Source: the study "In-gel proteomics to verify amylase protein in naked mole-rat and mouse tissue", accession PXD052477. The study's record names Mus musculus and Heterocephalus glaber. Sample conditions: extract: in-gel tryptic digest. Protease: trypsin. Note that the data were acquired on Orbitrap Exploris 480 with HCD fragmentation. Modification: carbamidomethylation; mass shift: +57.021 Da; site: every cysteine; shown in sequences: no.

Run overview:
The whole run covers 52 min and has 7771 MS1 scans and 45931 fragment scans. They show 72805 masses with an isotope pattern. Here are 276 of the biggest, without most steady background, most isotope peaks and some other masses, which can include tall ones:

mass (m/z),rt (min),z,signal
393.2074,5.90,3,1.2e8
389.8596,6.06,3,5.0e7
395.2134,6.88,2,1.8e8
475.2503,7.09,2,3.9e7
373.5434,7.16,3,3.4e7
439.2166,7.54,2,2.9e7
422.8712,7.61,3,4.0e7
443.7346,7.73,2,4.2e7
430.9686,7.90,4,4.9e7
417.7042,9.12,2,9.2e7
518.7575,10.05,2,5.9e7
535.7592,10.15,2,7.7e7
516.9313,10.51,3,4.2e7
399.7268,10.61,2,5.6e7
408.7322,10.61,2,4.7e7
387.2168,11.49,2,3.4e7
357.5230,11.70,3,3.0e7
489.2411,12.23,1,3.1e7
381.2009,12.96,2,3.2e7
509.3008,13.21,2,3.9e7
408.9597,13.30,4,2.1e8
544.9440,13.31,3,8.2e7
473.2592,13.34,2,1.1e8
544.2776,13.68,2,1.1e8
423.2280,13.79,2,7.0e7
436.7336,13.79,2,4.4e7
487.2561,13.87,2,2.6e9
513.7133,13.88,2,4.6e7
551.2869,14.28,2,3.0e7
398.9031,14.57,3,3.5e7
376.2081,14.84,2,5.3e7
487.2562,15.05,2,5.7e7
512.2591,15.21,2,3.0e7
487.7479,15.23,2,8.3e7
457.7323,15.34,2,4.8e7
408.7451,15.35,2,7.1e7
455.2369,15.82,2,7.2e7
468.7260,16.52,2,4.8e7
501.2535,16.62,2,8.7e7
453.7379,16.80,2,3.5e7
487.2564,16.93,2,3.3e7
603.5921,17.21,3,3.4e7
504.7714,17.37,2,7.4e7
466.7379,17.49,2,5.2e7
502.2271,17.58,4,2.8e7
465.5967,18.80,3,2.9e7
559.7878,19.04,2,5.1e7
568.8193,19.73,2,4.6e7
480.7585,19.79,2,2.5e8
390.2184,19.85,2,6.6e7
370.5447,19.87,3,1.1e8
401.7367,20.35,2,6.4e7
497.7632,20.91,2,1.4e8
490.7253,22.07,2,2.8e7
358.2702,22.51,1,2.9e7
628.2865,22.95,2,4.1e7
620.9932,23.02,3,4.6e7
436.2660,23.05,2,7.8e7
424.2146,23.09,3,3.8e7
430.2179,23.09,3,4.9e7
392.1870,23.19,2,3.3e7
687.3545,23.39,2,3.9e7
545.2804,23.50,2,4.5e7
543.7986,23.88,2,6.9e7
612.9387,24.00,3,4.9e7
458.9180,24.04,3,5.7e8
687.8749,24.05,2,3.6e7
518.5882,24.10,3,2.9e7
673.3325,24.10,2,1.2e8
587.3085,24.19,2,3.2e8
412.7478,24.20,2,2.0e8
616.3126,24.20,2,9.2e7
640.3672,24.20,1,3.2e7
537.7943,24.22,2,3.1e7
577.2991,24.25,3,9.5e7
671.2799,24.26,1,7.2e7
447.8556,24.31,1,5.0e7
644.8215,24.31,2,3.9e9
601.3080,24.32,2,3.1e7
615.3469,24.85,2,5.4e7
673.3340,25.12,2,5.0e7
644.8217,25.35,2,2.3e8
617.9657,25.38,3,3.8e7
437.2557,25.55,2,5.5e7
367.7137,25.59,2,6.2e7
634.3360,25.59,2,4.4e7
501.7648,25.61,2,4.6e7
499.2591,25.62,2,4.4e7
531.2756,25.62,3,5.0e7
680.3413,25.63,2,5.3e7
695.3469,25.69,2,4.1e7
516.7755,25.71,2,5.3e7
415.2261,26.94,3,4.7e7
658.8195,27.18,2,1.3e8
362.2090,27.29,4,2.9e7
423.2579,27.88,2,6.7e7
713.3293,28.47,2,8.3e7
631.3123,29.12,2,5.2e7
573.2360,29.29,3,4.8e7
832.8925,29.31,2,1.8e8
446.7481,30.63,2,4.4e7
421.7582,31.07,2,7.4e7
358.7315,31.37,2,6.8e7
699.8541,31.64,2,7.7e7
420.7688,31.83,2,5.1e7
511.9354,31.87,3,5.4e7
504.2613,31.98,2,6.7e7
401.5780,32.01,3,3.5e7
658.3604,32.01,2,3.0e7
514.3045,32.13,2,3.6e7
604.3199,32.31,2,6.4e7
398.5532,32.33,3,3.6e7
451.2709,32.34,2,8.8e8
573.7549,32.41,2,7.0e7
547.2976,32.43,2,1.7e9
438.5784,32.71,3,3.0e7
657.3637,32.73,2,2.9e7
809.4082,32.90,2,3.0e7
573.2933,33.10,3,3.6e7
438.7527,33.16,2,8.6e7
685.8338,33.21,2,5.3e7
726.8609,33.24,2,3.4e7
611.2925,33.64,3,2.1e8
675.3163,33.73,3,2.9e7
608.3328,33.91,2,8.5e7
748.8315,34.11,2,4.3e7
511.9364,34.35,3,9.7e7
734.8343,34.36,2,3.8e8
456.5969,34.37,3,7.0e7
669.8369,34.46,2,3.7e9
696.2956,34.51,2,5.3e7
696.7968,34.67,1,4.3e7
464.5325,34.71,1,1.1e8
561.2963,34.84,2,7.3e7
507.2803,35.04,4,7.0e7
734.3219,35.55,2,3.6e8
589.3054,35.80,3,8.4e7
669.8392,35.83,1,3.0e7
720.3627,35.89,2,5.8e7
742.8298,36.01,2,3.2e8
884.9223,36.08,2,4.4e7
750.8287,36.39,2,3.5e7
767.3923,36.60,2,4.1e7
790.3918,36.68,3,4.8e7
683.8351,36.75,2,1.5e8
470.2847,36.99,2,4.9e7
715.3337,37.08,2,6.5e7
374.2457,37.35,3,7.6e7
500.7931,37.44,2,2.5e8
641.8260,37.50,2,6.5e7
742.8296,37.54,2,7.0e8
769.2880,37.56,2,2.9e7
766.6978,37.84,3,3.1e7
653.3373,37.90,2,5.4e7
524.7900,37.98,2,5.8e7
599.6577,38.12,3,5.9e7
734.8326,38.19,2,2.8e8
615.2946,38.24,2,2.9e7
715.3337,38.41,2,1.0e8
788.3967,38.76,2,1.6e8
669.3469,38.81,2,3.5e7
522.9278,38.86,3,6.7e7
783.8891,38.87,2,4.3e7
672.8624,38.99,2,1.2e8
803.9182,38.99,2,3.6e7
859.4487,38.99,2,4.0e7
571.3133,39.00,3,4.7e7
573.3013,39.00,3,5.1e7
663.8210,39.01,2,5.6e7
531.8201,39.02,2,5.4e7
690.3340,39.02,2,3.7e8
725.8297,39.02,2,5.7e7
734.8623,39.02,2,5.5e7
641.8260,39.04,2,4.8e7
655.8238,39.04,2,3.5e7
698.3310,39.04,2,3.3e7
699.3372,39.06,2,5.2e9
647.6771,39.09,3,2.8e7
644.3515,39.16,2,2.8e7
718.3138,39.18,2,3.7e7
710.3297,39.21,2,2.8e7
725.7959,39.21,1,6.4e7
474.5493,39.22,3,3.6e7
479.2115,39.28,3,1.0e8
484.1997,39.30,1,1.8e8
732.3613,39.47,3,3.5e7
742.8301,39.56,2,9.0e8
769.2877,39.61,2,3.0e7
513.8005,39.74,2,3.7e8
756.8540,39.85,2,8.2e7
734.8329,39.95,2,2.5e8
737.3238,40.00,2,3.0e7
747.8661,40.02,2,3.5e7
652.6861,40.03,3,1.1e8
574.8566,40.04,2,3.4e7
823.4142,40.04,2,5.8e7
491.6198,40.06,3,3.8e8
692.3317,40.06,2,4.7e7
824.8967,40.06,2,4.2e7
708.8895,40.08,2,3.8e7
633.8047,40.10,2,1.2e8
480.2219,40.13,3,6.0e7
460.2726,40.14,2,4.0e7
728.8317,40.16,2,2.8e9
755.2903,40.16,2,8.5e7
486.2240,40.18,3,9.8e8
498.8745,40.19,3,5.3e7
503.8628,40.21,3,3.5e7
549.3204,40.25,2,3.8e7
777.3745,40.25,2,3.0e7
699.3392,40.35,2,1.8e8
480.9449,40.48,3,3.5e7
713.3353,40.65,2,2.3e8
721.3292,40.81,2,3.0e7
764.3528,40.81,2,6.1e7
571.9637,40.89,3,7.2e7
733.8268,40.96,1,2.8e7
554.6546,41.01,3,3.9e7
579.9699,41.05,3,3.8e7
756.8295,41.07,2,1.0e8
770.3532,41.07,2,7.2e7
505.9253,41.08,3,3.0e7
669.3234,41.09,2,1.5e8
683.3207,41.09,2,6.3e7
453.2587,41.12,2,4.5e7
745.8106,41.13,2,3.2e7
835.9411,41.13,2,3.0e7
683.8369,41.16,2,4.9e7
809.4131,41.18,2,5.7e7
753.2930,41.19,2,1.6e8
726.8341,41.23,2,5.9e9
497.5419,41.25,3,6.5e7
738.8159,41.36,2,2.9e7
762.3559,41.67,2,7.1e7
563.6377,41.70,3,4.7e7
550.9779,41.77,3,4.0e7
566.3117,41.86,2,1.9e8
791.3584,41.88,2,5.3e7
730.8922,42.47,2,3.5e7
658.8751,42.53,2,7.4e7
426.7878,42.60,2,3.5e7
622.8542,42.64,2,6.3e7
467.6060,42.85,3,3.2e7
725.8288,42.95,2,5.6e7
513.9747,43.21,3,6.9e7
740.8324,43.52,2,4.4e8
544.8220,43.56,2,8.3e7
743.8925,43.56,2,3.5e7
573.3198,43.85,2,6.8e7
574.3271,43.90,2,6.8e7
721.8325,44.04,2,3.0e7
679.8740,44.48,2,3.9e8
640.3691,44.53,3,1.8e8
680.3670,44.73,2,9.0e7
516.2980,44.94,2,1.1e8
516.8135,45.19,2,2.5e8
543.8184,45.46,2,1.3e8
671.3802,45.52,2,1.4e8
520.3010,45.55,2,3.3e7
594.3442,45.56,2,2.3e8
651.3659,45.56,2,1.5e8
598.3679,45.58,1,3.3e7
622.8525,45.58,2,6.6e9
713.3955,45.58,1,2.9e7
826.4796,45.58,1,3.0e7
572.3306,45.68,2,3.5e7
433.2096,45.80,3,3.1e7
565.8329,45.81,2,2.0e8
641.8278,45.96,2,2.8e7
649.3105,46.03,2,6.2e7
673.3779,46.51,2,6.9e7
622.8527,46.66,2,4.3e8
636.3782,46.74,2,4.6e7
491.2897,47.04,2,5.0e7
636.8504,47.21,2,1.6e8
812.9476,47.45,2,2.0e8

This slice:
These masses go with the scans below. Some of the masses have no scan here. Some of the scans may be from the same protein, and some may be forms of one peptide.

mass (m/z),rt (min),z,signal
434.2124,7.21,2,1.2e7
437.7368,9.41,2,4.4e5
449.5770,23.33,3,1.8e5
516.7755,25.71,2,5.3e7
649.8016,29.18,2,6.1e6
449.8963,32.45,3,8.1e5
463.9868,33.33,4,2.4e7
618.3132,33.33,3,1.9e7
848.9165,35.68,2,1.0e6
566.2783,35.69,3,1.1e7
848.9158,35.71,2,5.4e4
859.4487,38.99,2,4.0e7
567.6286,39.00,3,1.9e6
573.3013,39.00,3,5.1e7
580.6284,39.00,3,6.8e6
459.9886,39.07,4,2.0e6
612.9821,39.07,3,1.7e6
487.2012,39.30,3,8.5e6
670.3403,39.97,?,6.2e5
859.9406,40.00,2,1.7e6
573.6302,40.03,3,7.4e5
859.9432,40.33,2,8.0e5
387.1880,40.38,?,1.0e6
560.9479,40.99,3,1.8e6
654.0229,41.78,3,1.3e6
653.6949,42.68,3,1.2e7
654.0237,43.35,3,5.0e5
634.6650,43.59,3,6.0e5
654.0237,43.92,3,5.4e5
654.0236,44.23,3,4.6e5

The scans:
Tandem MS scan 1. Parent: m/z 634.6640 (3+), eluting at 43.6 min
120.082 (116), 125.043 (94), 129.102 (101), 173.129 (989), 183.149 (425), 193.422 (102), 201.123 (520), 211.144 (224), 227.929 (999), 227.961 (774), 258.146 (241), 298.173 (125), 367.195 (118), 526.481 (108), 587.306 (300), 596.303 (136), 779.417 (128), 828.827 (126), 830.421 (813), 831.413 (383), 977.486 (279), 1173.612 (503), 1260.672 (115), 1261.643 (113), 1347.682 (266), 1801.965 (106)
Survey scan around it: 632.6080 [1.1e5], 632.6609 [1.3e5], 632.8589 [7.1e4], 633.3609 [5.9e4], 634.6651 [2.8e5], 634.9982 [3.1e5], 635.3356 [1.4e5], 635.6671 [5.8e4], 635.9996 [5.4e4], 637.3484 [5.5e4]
Candidate sequences: {"SLGSPLSSPVFPHSGFGTK": "high, 90%"}
From: Desmin (Des, A0AAX6Q466, Heterocephalus glaber)
Fragment annotation: a2 (173.129); y8 (830.421); b2 (201.123); y11 (1173.612); int PL-CO (183.149); y11++ (587.306); y9 (977.486); y13 (1347.682); b3 (258.146); int PL (211.144); y6 (596.303); y15++ (779.417); Imm-F (120.082); y1-H2O (129.102)

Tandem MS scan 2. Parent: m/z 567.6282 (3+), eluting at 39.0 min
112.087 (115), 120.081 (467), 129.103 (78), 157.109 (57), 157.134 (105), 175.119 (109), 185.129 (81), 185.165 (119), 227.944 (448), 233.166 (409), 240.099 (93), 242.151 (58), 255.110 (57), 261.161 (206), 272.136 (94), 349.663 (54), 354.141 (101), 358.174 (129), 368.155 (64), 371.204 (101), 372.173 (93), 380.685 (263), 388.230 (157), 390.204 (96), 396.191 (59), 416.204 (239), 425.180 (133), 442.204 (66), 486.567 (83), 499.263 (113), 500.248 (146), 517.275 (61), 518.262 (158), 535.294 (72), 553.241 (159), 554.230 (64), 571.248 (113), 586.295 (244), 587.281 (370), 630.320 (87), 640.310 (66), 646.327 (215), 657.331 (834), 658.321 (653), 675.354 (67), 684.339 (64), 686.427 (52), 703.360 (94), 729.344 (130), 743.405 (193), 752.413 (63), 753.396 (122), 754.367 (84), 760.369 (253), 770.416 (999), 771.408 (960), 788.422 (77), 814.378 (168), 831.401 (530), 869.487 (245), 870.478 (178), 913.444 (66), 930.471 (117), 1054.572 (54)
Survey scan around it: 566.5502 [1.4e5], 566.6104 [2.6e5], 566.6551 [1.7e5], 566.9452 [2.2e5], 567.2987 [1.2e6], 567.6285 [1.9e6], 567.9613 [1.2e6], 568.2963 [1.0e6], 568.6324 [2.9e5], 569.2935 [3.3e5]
Candidate sequences: no confident match

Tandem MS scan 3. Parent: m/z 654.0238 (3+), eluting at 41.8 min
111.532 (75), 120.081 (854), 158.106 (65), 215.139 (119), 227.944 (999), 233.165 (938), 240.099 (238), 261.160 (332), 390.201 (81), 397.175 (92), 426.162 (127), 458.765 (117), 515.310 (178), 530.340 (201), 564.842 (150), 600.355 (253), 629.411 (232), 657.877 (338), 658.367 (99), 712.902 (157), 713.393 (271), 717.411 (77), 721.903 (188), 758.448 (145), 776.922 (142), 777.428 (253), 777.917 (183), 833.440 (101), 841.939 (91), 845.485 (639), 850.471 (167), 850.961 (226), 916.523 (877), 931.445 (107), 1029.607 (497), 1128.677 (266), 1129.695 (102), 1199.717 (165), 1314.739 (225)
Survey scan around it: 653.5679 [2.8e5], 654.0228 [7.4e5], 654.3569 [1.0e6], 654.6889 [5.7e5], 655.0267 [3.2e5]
Candidate sequences: {"FLEQQN(+0.98)AVLASEVNRLK": "very high, 98%"}
From: Desmin (Des, A0AAX6Q466, Heterocephalus glaber)
Fragment annotation: a2 (233.165); y8 (916.523); Imm-F (120.081); y7 (845.485); y9 (1029.607); y12++ (657.877); b2 (261.160); y13-NH3++ (713.393); y10 (1128.677); y11++ (600.355); y14-NH3++ (777.428); y5 (629.411); y12 (1314.739); y4 (530.340); y13++ (721.903); y9++ (515.310); y11 (1199.717); y13-H2O++ (712.902); y10++ (564.842); y6 (758.448); y14-H2O++ (776.922); y8++ (458.765); b8 (931.445); b15-H2O++ (841.939); b3 (390.201)

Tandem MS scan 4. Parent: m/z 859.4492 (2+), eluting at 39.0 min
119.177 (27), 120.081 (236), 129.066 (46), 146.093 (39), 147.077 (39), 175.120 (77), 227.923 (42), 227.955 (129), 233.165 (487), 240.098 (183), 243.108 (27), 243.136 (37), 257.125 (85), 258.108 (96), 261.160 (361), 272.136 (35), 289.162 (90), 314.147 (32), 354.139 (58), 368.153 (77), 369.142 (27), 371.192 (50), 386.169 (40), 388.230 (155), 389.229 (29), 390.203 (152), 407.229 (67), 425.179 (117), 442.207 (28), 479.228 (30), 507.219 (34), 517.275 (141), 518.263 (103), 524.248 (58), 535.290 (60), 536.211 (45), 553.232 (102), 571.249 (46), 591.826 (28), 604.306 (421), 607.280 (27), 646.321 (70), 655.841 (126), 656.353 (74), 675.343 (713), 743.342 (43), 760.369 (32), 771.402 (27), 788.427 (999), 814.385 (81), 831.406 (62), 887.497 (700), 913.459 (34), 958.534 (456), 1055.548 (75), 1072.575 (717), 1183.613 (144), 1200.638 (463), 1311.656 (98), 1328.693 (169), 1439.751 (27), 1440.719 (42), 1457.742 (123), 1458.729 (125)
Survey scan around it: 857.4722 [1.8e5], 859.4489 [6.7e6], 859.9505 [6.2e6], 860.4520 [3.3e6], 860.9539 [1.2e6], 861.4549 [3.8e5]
Relative to scan 3, the neutral mass is about 242.17 Da lighter. Recurring here: scan 3's b2 and b3. Shifted by that mass: scan 3's y12 to 1072.575 (y10 here).
Candidate sequences: {"FLEQQNAVLASEVNR": "very high, 99%"}
From: Desmin (Des, A0AAX6Q466, Heterocephalus glaber)
Fragment annotation: y7 (788.427); y10 (1072.575); y6 (675.343); y8 (887.497); a2 (233.165); y11 (1200.638); y9 (958.534); y5 (604.306); b2 (261.160); Imm-F (120.081); int EQ-H2O (240.098); y12 (1328.693); y3 (388.230); b3 (390.203); b11-H2O (1183.613); y4 (517.275); y12-H2O++ (655.841); y13 (1457.742); b4 (518.263); y12-NH3 (1311.656); int EQ (258.108); y2 (289.162); int QQ (257.125); y1 (175.120); y10-NH3 (1055.548); b5 (646.321); b7 (831.406); int LEQ (371.192); b6-NH3 (743.342); y13-NH3 (1440.719); int EQQ (386.169); int LE (243.136); y2-NH3 (272.136); int QNA (314.147); b6 (760.369); int QQNA (442.207); int QN (243.108); y7-NH3 (771.402)

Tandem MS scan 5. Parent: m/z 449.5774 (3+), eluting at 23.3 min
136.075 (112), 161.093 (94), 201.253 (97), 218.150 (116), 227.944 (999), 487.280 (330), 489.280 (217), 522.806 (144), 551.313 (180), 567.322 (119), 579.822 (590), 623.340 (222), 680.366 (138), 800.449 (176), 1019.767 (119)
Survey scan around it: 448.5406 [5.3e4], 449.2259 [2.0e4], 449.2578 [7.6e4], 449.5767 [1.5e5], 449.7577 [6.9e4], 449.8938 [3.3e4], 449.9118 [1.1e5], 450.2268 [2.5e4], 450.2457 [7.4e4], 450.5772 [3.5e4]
Candidate sequences: {"TSGGAGGLGSLRASR": "high, 90%"}
From: Desmin (Des, A0AAX6Q466, Heterocephalus glaber)
Fragment annotation: y13++ (579.822); y10++ (487.280); y14++ (623.340); y12++ (551.313); y11++ (522.806); a2 (161.093)

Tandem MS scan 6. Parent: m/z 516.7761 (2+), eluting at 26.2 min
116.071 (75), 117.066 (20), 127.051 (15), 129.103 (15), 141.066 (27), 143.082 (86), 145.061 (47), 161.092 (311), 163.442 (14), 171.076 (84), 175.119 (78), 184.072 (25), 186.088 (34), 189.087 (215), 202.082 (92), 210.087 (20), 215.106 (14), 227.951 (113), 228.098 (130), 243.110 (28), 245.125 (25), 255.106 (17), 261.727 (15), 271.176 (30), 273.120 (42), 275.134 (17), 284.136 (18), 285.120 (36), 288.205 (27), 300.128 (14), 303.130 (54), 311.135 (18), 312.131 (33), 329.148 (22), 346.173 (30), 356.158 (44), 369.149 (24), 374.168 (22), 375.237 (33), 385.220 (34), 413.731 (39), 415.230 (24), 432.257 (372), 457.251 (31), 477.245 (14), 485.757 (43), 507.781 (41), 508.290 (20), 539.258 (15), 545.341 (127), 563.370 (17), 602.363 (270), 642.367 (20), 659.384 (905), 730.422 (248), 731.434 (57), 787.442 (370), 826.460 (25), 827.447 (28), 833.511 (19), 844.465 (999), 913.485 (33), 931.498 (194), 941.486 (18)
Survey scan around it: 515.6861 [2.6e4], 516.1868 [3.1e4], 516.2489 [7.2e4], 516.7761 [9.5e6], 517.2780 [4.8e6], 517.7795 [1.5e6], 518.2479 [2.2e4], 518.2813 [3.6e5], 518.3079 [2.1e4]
Candidate sequences: {"TSGGAGGLGSLR": "very high, 99%"}
From: Desmin (Des, A0AAX6Q466, Heterocephalus glaber)
Fragment annotation: y10 (844.465); y7 (659.384); y4 (432.257); y9 (787.442); a2 (161.092); y6 (602.363); y8 (730.422); b2 (189.087); y11 (931.498); b3-H2O (228.098); y5 (545.341); int SGG (202.082); b2-H2O (171.076); y1 (175.119); b4 (303.130); int SG (145.061); b5-H2O (356.158); int SGGA (273.120); y10-H2O++ (413.731); b4-H2O (285.120); int GGA (186.088); y9-H2O++ (385.220); y11-H2O (913.485); y3 (375.237); y11-H2O++ (457.251); y2-NH3 (271.176); a5 (346.173); int GGAG (243.110); y2 (288.205); y10-H2O (826.460); int SGG-H2O (184.072); y4-NH3 (415.230); b5 (374.168); int SG-CO (117.066); a4 (275.134); int SG-H2O (127.051)

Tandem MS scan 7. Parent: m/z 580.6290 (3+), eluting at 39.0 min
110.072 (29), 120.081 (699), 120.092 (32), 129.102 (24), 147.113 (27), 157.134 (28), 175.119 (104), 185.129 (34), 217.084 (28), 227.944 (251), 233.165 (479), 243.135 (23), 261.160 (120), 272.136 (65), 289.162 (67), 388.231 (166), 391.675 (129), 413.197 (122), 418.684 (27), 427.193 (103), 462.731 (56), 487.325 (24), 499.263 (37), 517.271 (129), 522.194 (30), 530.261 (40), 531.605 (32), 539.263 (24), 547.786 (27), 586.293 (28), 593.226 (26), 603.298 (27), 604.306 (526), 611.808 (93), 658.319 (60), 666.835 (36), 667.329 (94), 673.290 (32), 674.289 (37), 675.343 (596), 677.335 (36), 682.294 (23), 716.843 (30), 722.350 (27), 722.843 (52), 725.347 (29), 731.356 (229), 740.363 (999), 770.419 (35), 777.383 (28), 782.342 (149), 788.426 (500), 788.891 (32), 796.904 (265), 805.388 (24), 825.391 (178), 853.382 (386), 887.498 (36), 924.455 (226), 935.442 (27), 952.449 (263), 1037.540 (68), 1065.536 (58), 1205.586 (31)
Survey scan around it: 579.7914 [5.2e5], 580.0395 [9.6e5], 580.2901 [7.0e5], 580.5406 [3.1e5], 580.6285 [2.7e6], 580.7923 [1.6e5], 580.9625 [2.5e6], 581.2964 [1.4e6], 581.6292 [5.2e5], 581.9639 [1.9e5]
Candidate sequences: no peptide assigned

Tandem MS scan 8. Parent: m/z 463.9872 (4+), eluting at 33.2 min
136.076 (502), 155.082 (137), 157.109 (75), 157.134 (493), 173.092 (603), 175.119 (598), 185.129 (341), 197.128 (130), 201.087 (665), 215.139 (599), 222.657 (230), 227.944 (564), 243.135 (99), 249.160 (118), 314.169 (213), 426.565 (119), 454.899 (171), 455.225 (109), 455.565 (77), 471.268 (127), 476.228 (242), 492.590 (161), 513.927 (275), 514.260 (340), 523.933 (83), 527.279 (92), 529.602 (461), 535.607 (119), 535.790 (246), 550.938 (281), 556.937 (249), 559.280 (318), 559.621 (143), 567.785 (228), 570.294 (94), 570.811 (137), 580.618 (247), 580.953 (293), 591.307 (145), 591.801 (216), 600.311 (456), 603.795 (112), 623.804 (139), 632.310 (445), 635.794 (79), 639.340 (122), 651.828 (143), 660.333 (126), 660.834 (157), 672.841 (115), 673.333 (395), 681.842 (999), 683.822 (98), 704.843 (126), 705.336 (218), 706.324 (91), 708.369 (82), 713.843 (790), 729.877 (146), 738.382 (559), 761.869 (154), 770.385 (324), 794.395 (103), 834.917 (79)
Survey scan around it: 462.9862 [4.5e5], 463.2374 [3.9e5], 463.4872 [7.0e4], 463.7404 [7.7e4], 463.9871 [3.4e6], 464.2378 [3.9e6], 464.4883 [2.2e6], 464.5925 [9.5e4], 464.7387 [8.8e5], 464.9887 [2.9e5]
Candidate sequences: {"IAELYEEEM(+15.99)RELRR": "very high, 99%"}
From: Desmin (Des, A0AAX6Q466, Heterocephalus glaber)
Fragment annotation: y10-CH4SO++ (681.842); y10++ (713.843); y1 (175.119); y11-CH4SO++ (738.382); Imm-Y (136.076); a2 (157.134); y9-CH4SO++ (600.311); y9++ (632.310); b2 (185.129); y11+++ M+1 (514.260); y11++ (770.385); y8-NH3++ (559.280); y13+++ M+1 (580.953); y11+++ (513.927); y12+++ (556.937); y13+++ (580.618); y8-CH4SO++ (535.790); y10+++ (476.228); y3++ (222.657); y8++ (567.785); y10-NH3++ (705.336); b3 (314.169); b12++ (761.869); y9-NH3++ (623.804); y10-H2O++ (704.843); y12++ (834.917); y1-H2O (157.109)

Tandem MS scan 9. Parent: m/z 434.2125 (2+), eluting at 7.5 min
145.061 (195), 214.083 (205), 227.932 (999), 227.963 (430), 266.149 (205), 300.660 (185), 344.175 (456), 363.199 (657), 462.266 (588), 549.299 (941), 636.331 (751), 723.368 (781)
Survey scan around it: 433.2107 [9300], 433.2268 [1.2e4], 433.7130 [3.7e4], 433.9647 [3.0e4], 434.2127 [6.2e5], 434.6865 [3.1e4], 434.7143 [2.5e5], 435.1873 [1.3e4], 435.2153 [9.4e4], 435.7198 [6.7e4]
Candidate sequences: {"GSSSSVTSR": "very high, 99%"}
From: Desmin (Des, A0AAX6Q466, Heterocephalus glaber)
Fragment annotation: y5 (549.299); y7 (723.368); y6 (636.331); y3 (363.199); y4 (462.266); y5-H2O++ (266.149); b3-H2O (214.083); b2 (145.061)

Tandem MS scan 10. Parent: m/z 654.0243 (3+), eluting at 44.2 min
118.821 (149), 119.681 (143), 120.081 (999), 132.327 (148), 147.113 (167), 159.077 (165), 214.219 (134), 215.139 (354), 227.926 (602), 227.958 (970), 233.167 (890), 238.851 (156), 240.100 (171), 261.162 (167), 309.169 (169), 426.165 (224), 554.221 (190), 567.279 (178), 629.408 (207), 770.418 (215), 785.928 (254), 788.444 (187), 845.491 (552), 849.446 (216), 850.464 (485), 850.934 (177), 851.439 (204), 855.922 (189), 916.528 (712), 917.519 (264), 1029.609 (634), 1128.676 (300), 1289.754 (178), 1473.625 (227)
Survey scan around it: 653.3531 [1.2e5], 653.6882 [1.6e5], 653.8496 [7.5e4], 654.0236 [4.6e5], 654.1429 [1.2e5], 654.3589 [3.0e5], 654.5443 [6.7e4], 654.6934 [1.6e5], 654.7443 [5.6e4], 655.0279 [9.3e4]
Candidate sequences: {"FLEQQN(+0.98)AVLASEVNRLK": "very low, 35%", "FLEQ(+0.98)QNAVLASEVNRLK": "very low, 35%", "FLEQQ(+0.98)NAVLASEVNRLK": "very low, 30%"}
From: Desmin (Des, A0AAX6Q466, Heterocephalus glaber)
Fragment annotation, taking the likeliest candidate: Imm-F (120.081); a2 (233.167); y8 (916.528); y9 (1029.609); y7 (845.491); y15++ (850.464); y10 (1128.676); y14++ (785.928); y5 (629.408); b15++ M+1 (851.439); b15++ (850.934); b2 (261.162); y1 (147.113); int AS (159.077)

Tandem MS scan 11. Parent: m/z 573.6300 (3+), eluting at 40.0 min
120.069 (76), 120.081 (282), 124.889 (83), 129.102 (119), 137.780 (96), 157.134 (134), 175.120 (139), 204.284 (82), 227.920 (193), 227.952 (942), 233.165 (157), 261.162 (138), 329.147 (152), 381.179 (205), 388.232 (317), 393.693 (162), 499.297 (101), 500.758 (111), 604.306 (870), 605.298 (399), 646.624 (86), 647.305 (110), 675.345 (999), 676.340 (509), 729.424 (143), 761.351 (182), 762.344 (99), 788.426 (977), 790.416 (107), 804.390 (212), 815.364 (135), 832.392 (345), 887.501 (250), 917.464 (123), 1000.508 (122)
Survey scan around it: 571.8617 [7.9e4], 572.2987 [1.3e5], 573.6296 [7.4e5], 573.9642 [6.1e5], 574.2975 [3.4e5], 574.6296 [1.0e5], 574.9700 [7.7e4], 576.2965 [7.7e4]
Against scan 4, this peptide measures about 0.98 Da heavier. The peaks in common include that scan's b2, y1, y3, y5, y6, y7 and y8. Moved by the same mass: scan 4's b5 to 647.305, b6 to 761.351, b7 to 832.392.
Candidate sequences: {"FLEQ(+0.98)QNAVLASEVNR": "low, 55%", "FLEQQ(+0.98)NAVLASEVNR": "low, 40%"}
From: Desmin (Des, A0AAX6Q466, Heterocephalus glaber)
Fragment annotation, taking the likeliest candidate: y6 (675.345); y7 (788.426); y5 (604.306); b7 (832.392); y3 (388.232); Imm-F (120.081); y8 (887.501); a7 (804.390); b6 (761.351); a2 (233.165); y1 (175.120); b2 (261.162); b7-NH3 (815.364); b5 (647.305)

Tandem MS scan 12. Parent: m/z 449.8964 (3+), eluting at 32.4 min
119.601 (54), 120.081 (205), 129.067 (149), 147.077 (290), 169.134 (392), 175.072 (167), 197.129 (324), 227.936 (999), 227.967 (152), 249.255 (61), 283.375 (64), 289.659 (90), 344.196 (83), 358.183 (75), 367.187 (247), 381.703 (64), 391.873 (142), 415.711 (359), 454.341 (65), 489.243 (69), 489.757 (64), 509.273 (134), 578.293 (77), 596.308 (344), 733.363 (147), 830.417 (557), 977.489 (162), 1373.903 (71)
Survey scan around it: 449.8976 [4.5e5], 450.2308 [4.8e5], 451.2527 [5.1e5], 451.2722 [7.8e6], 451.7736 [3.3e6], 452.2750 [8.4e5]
Relative to scan 1, this peptide measures about 554.30 Da lighter. Shared peaks include that scan's y6, y8 and y9.
Candidate sequences: {"SSPVFPHSGFGTK": "very high, 99%"}
From: Desmin (Des, A0AAX6Q466, Heterocephalus glaber)
Fragment annotation: y8 (830.417); int PV-CO (169.134); y8++ (415.711); y6 (596.308); int PV (197.129); a2 (147.077); y7++ (367.187); Imm-F (120.081); b2 (175.072); y9 (977.489); y7 (733.363); y11+++ (391.873); y5 (509.273); int PVF (344.196); y6-H2O (578.293); y7-H2O++ (358.183); y9++ (489.243)

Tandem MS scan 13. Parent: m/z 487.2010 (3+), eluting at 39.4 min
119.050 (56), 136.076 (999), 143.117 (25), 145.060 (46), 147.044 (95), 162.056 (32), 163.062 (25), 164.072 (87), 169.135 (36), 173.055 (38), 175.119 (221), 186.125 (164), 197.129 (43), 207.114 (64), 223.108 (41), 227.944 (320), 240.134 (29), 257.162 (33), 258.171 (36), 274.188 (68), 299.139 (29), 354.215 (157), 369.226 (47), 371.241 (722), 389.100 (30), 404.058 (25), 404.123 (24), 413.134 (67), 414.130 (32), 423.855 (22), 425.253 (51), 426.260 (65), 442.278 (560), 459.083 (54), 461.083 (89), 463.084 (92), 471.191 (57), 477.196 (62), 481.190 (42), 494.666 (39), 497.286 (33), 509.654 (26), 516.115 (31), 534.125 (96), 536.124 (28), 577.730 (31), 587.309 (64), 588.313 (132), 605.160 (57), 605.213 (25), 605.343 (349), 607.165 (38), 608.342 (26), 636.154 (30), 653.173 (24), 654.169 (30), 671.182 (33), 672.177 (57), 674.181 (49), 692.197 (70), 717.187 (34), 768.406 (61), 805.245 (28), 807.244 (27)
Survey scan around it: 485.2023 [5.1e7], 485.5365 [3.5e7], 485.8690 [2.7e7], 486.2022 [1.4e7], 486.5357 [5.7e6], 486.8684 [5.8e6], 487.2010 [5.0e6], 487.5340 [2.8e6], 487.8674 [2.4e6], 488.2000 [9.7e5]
Candidate sequences: not identified

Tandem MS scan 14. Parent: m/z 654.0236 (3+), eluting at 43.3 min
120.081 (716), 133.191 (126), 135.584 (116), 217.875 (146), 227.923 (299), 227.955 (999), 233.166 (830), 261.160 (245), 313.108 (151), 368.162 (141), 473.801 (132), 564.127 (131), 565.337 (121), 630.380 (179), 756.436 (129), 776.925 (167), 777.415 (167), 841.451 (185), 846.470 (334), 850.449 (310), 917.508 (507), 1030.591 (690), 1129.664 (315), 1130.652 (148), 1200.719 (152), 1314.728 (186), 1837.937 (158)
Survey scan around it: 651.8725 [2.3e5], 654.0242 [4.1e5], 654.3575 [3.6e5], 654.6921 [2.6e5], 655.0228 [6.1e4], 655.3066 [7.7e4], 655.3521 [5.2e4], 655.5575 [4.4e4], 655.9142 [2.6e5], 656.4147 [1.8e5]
Against scan 4, the neutral mass is about 242.17 Da heavier. Shared peaks include that scan's b2. Shifted by that mass: that scan's y5 to 846.470 (y7 here), y6 to 917.508 (y8 here), y7 to 1030.591 (y9 here), y8 to 1129.664 (y10 here), y9 to 1200.719 (y11 here).
Candidate sequences: {"FLEQQNAVLASEVN(+0.98)RLK": "moderate, 80%"}
From: Desmin (Des, A0AAX6Q466, Heterocephalus glaber), if the peptide is right
Fragment annotation: a2 (233.166); Imm-F (120.081); y9 (1030.591); y8 (917.508); y7 (846.470); y10 (1129.664); y15++ (850.449); b2 (261.160); y12 (1314.728); y15-H2O++ (841.451); y14-H2O++ (776.925); y14-NH3++ (777.415); y11 (1200.719); y10++ (565.337)

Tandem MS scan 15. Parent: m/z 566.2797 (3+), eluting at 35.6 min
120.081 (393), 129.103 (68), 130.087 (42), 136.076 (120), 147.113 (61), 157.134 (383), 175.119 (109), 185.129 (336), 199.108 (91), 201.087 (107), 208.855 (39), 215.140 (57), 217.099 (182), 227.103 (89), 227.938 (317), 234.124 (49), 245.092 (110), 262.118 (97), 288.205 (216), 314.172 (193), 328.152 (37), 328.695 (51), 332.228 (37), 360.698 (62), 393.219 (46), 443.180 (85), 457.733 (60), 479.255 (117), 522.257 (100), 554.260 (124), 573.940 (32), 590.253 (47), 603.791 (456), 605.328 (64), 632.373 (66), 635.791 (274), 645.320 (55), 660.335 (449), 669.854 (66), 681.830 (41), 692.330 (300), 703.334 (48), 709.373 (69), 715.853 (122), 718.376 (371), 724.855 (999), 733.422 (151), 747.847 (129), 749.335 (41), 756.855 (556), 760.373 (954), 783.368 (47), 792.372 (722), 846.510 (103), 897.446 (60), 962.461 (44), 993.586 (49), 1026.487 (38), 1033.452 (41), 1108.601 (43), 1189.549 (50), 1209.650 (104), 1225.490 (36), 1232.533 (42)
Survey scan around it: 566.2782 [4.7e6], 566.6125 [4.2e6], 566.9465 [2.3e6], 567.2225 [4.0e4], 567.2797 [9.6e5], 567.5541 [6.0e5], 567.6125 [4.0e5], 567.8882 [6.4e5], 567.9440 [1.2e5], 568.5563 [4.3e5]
Against scan 8, the neutral mass is about 156.10 Da lighter. The peaks in common include scan 8's b2, b3 and y1. Shifted by that mass, divided by the ion's charge: that scan's y9++ to 554.260 (y8++ here), y10++ to 635.791 (y9++ here), y11++ to 692.330 (y10++ here), y12++ to 756.855 (y11++ here).
Candidate sequences: {"IAELYEEEM(+15.99)RELR": "very high, 99%"}
From: Desmin (Des, A0AAX6Q466, Heterocephalus glaber)
Fragment annotation: y11-CH4SO++ (724.855); y12-CH4SO++ (760.373); y12++ (792.372); y11++ (756.855); y9-CH4SO++ (603.791); y10-CH4SO++ (660.335); a2 (157.134); b2 (185.129); y10++ (692.330); y9++ (635.791); y2 (288.205); b3 (314.172); y11-H2O++ (747.847); y8++ (554.260); Imm-Y (136.076); y1 (175.119); y8-CH4SO++ (522.257); y5++ (360.698); y5-CH4SO++ (328.695); y12-H2O++ (783.368)

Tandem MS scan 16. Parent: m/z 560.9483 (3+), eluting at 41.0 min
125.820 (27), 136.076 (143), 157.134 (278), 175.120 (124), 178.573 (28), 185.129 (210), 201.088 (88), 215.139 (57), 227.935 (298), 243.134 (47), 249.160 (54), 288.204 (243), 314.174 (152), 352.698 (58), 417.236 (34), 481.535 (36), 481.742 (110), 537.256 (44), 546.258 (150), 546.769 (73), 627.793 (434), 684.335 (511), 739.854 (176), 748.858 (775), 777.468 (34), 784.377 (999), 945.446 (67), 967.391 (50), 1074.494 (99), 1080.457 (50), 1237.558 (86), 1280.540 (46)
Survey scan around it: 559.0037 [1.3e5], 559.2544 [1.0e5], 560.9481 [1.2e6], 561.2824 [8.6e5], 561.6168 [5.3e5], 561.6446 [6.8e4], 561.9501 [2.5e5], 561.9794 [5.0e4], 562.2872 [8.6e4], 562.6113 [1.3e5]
Compared with scan 15, the neutral mass is about 15.99 Da lighter. The peaks in common include that scan's b2, b3, y1 and y2. Shifted by that mass, divided by the ion's charge: that scan's y5++ to 352.698, y8++ to 546.258, y9++ to 627.793, y10++ to 684.335, y11++ to 748.858.
Candidate sequences: {"IAELYEEEMRELR": "very high, 99%"}
From: Desmin (Des, A0AAX6Q466, Heterocephalus glaber)
Fragment annotation: y12++ (784.377); y11++ (748.858); y10++ (684.335); y9++ (627.793); a2 (157.134); y2 (288.204); b2 (185.129); y11-H2O++ (739.854); b3 (314.174); y8++ (546.258); Imm-Y (136.076); y1 (175.120); y7++ (481.742); y8-NH3 (1074.494); int AE (201.088); y9-NH3 (1237.558); y7-NH3 (945.446); y5++ (352.698); int EL-CO (215.139); int EL (243.134); y8-H2O++ (537.256)

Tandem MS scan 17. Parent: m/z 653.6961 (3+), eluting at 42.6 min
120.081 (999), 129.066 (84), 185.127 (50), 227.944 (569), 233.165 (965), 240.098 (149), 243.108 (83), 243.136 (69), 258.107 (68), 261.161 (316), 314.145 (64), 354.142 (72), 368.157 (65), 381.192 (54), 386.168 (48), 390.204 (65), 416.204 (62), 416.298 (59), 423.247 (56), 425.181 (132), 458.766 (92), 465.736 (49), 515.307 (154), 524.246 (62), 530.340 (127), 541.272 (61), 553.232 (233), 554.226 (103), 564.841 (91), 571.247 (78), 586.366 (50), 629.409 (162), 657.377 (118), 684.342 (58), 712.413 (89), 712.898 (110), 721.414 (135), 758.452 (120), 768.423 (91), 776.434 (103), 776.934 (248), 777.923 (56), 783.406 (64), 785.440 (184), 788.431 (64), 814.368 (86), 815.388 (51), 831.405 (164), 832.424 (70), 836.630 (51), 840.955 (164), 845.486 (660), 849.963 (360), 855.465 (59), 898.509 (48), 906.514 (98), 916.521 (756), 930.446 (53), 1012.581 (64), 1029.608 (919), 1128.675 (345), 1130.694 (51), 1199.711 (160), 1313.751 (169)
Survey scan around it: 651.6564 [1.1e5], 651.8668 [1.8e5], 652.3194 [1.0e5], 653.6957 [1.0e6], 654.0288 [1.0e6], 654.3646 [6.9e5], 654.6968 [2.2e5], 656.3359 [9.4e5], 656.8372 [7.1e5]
Relative to scan 3, the neutral mass is about 0.98 Da lighter. Recurring here: that scan's y7, y8, y8++, y9, y9++, y10, y10++ and y11. Shifted by that mass, divided by the ion's charge: scan 3's y12 to 1313.751, y12++ to 657.377, y13++ to 721.414.
Candidate sequences: {"FLEQQNAVLASEVNRLK": "very high, 99%"}
From: Desmin (Des, A0AAX6Q466, Heterocephalus glaber)
Fragment annotation: Imm-F (120.081); a2 (233.165); y9 (1029.608); y8 (916.521); y7 (845.486); y15++ (849.963); y10 (1128.675); b2 (261.161); y14-NH3++ (776.934); y14++ (785.440); y12 (1313.751); b7 (831.405); y15-H2O++ (840.955); y5 (629.409); y11 (1199.711); y9++ (515.307); int EQ-H2O (240.098); y13++ (721.414); y4 (530.340); y6 (758.452); y12++ (657.377); y13-NH3++ (712.898); y14-H2O++ (776.434); y8++ (458.766); y10++ (564.841); y13-H2O++ (712.413); b7-NH3 (814.368); int QN (243.108); int LE (243.136); int EQ (258.107); int EQQ-H2O (368.157); b3 (390.204); int QNA (314.145); y9-NH3 (1012.581); y3 (416.298); y7++ (423.247); int LA (185.127); int EQQ (386.168); y8-H2O (898.509)

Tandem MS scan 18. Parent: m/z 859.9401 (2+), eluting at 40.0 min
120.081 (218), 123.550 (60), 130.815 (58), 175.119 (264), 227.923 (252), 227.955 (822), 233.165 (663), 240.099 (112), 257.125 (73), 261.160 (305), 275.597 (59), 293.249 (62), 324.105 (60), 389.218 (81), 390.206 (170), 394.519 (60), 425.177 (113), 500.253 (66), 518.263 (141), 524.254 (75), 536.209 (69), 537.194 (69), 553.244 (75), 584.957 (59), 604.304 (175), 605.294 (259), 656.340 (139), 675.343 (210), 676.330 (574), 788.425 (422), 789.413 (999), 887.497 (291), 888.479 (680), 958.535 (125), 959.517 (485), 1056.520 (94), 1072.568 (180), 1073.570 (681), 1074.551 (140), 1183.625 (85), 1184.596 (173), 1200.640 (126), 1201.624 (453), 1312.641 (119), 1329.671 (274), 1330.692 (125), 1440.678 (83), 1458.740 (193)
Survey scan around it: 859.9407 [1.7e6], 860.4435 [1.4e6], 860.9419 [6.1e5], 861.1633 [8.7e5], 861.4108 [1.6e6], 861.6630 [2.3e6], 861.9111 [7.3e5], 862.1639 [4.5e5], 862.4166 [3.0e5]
Against scan 4, the neutral mass is about 0.98 Da heavier. Shared peaks include that scan's b2, b3, b4 and y1. Shifted by that mass: scan 4's y3 to 389.218, y5 to 605.294, y6 to 676.330, y7 to 789.413, y8 to 888.479.
Candidate sequences: {"FLEQQNAVLASEVN(+0.98)R": "high, 95%"}
From: Desmin (Des, A0AAX6Q466, Heterocephalus glaber)
Fragment annotation: y7 (789.413); y10 (1073.570); y8 (888.479); a2 (233.165); y6 (676.330); y9 (959.517); b11 (1201.624); b2 (261.160); y12 (1329.671); y1 (175.119); y5 (605.294); Imm-F (120.081); y13 (1458.740); b11-NH3 (1184.596); b3 (390.206); b4 (518.263); y12-H2O++ (656.340); b12-H2O (1312.641); y10-NH3 (1056.520); b11-H2O (1183.625); y3 (389.218); int QQ (257.125); b4-H2O (500.253)

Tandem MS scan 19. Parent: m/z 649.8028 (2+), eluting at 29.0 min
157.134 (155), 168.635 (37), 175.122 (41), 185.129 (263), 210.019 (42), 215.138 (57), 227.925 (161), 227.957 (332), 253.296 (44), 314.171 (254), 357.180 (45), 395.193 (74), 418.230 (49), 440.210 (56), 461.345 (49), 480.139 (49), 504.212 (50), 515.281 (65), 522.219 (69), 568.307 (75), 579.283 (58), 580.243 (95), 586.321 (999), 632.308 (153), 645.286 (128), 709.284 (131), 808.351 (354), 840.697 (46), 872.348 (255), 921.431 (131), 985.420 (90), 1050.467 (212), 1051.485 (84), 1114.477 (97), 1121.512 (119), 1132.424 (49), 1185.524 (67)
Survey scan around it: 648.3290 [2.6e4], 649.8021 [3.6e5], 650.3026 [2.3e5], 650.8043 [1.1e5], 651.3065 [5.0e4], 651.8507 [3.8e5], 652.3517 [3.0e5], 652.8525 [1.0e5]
Against scan 15, this peptide measures about 398.23 Da lighter. The peaks in common include scan 15's b2, b3 and y1.
Candidate sequences: {"IAELYEEEM(+15.99)R": "very high, 99%"}
From: Desmin (Des, A0AAX6Q466, Heterocephalus glaber)
Fragment annotation: y6-CH4SO (808.351); b2 (185.129); y6 (872.348); b3 (314.171); a2 (157.134); y5 (709.284); y7-CH4SO (921.431); y5-CH4SO (645.286); y9-CH4SO (1121.512); y8 (1114.477); y4 (580.243); y9 (1185.524); y1 (175.122)

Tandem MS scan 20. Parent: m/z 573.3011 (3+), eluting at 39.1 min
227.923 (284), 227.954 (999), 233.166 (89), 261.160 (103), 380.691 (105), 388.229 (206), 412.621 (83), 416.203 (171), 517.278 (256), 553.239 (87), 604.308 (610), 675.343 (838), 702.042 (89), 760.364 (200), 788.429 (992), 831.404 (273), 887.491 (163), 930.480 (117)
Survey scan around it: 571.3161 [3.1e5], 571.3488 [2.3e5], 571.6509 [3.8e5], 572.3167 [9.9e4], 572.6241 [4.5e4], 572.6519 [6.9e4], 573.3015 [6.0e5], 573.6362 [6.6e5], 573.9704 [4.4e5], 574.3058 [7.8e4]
The same neutral mass as scan 4, at another charge and at about the same time. Recurring here: scan 4's b6, b7, y3, y4, y5, y6, y7 and y8.
Candidate sequences: {"FLEQQNAVLASEVNR": "very high, 99%"}
From: Desmin (Des, A0AAX6Q466, Heterocephalus glaber)
Fragment annotation: y7 (788.429); y6 (675.343); y5 (604.308); b7 (831.404); y4 (517.278); y3 (388.229); b6 (760.364); y8 (887.491); b8 (930.480); b2 (261.160); a2 (233.166)

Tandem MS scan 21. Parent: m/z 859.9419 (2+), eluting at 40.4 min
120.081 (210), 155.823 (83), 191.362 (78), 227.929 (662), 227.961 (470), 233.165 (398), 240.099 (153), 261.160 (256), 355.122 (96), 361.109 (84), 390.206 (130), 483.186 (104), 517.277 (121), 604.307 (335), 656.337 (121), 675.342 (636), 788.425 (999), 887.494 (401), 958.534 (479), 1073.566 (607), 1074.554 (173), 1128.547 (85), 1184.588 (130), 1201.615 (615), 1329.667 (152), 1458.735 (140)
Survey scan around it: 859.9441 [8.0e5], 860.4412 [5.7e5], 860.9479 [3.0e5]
The same precursor as scan 18 and at about the same time. A modification may sit on another residue here, which would move the fragments between the two sites. Shared peaks include that scan's b2, b3, y10, y12 and y13.
Candidate sequences: {"FLEQQN(+0.98)AVLASEVNR": "very high, 98%"}
From: Desmin (Des, A0AAX6Q466, Heterocephalus glaber)
Fragment annotation: y7 (788.425); y6 (675.342); y11 (1201.615); y10 (1073.566); y9 (958.534); y8 (887.494); a2 (233.165); y5 (604.307); b2 (261.160); Imm-F (120.081); y12 (1329.667); y13 (1458.735); b11-H2O (1184.588); b3 (390.206); y12-H2O++ (656.337); y4 (517.277)

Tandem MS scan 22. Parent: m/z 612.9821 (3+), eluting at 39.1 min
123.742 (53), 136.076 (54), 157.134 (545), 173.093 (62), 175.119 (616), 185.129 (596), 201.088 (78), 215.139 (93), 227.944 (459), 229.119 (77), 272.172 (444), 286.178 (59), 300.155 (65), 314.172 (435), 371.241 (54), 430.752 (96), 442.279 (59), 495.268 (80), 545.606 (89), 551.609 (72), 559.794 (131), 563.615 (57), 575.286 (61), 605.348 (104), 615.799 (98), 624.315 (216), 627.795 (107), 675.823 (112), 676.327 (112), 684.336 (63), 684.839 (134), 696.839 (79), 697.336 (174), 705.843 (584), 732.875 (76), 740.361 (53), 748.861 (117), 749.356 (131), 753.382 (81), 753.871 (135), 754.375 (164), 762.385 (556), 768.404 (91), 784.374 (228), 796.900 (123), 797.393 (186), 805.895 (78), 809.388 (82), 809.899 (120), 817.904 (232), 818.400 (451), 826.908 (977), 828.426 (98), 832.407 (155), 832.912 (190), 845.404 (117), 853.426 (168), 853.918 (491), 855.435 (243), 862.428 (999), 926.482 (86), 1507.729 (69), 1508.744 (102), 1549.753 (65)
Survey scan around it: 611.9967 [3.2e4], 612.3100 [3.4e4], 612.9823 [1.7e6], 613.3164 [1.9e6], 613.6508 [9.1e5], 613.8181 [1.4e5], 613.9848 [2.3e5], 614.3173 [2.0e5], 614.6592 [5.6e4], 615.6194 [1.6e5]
Against scan 8, this peptide measures about 16.00 Da lighter. The peaks in common include scan 8's b2, b3 and y1. Moved by the same mass, divided by the ion's charge: scan 8's b12++ to 753.871, y8++ to 559.794, y9++ to 624.315, y10++ to 705.843, y11++ to 762.385.
Candidate sequences: {"IAELYEEEMRELRR": "very high, 99%"}
From: Desmin (Des, A0AAX6Q466, Heterocephalus glaber)
Fragment annotation: y13++ (862.428); y12++ (826.908); y1 (175.119); b2 (185.129); y10++ (705.843); y11++ (762.385); a2 (157.134); y13-NH3++ (853.918); y12-NH3++ (818.400); b3 (314.172); y12-H2O++ (817.904); y9++ (624.315); y10-NH3++ (697.336); y13-H2O++ (853.426); b12++ M+1 (754.375); b12++ (753.871); y8++ (559.794); y9-NH3++ (615.799); y6++ (430.752); y11-H2O++ (753.382); y7++ (495.268); y10-H2O++ (696.839); int AE (201.088); y12+++ (551.609); int AE-CO (173.093); y13+++ (575.286); a3 (286.178); Imm-Y (136.076)

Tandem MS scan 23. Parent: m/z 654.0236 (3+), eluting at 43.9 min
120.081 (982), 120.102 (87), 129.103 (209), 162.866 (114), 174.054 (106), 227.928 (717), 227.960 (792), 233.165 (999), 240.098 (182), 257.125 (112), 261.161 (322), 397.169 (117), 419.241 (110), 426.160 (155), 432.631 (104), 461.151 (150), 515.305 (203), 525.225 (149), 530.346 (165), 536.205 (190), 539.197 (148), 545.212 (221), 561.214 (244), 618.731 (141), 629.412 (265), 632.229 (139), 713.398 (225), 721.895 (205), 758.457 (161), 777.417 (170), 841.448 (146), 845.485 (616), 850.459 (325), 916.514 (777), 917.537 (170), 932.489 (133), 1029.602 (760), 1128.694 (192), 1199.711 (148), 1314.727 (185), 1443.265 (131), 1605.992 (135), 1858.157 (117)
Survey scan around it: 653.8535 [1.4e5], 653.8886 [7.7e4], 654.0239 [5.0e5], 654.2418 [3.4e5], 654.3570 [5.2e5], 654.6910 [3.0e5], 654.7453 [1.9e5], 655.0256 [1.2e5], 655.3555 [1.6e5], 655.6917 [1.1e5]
Same precursor as scan 3, but 2 min later. Shared peaks include that scan's y7, y8, y9, y9++, y10, y11, y12 and y13++.
Candidate sequences: {"FLEQQN(+0.98)AVLASEVNRLK": "high, 85%", "FLEQQ(+0.98)NAVLASEVNRLK": "very low, 10%"}
From: Desmin (Des, A0AAX6Q466, Heterocephalus glaber)
Fragment annotation, taking the likeliest candidate: a2 (233.165); Imm-F (120.081); y8 (916.514); y9 (1029.602); y7 (845.485); y15++ (850.459); b2 (261.161); y5 (629.412); y13-NH3++ (713.398); y1-H2O (129.103); y13++ (721.895); y9++ (515.305); y10 (1128.694); y12 (1314.727); y14-NH3++ (777.417); y4 (530.346); y6 (758.457); y11 (1199.711); y15-H2O++ (841.448); int QQ (257.125)

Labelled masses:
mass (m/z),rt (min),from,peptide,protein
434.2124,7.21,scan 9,GSSSSVTSR,Des
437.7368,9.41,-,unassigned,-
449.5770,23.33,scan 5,TSGGAGGLGSLRASR,Des
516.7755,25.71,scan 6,TSGGAGGLGSLR,Des
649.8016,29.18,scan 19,IAELYEEEM(+15.99)R,Des
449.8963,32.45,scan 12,SSPVFPHSGFGTK,Des
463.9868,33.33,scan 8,IAELYEEEM(+15.99)RELRR,Des
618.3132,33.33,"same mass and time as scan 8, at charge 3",IAELYEEEM(+15.99)RELRR,Des
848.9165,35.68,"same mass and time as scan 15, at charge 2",IAELYEEEM(+15.99)RELR,Des
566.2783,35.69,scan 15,IAELYEEEM(+15.99)RELR,Des
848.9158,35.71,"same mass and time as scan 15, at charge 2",IAELYEEEM(+15.99)RELR,Des
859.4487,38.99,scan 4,FLEQQNAVLASEVNR,Des
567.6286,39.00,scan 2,unassigned,-
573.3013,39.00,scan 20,FLEQQNAVLASEVNR,Des
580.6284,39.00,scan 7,unassigned,-
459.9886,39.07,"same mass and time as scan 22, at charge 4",IAELYEEEMRELRR,Des
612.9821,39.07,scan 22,IAELYEEEMRELRR,Des
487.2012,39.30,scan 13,unassigned,-
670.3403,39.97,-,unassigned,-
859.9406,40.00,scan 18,FLEQQNAVLASEVN(+0.98)R,Des
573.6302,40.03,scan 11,FLEQ(+0.98)QNAVLASEVNR (site uncertain),Des
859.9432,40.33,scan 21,FLEQQN(+0.98)AVLASEVNR,Des
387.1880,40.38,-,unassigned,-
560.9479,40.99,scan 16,IAELYEEEMRELR,Des
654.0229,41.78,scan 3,FLEQQN(+0.98)AVLASEVNRLK,Des
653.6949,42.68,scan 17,FLEQQNAVLASEVNRLK,Des
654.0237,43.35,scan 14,FLEQQNAVLASEVN(+0.98)RLK (uncertain),"Des, if the peptide is right"
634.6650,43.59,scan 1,SLGSPLSSPVFPHSGFGTK,Des
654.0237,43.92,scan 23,FLEQQN(+0.98)AVLASEVNRLK (site uncertain),Des
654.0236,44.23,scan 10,FLEQQN(+0.98)AVLASEVNRLK (site uncertain),Des

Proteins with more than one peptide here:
- Scans 1, 3, 4, 5, 6, 8, 9, 10, 11, 12, 15, 16, 17, 18, 19, 20, 21, 22 and 23: 10 peptides of Desmin (Des, A0AAX6Q466, Heterocephalus glaber). These scans cover residues 25-52, 59-73, 127-143 and 150-163 of its 469 residues. Scan 14 may belong here too.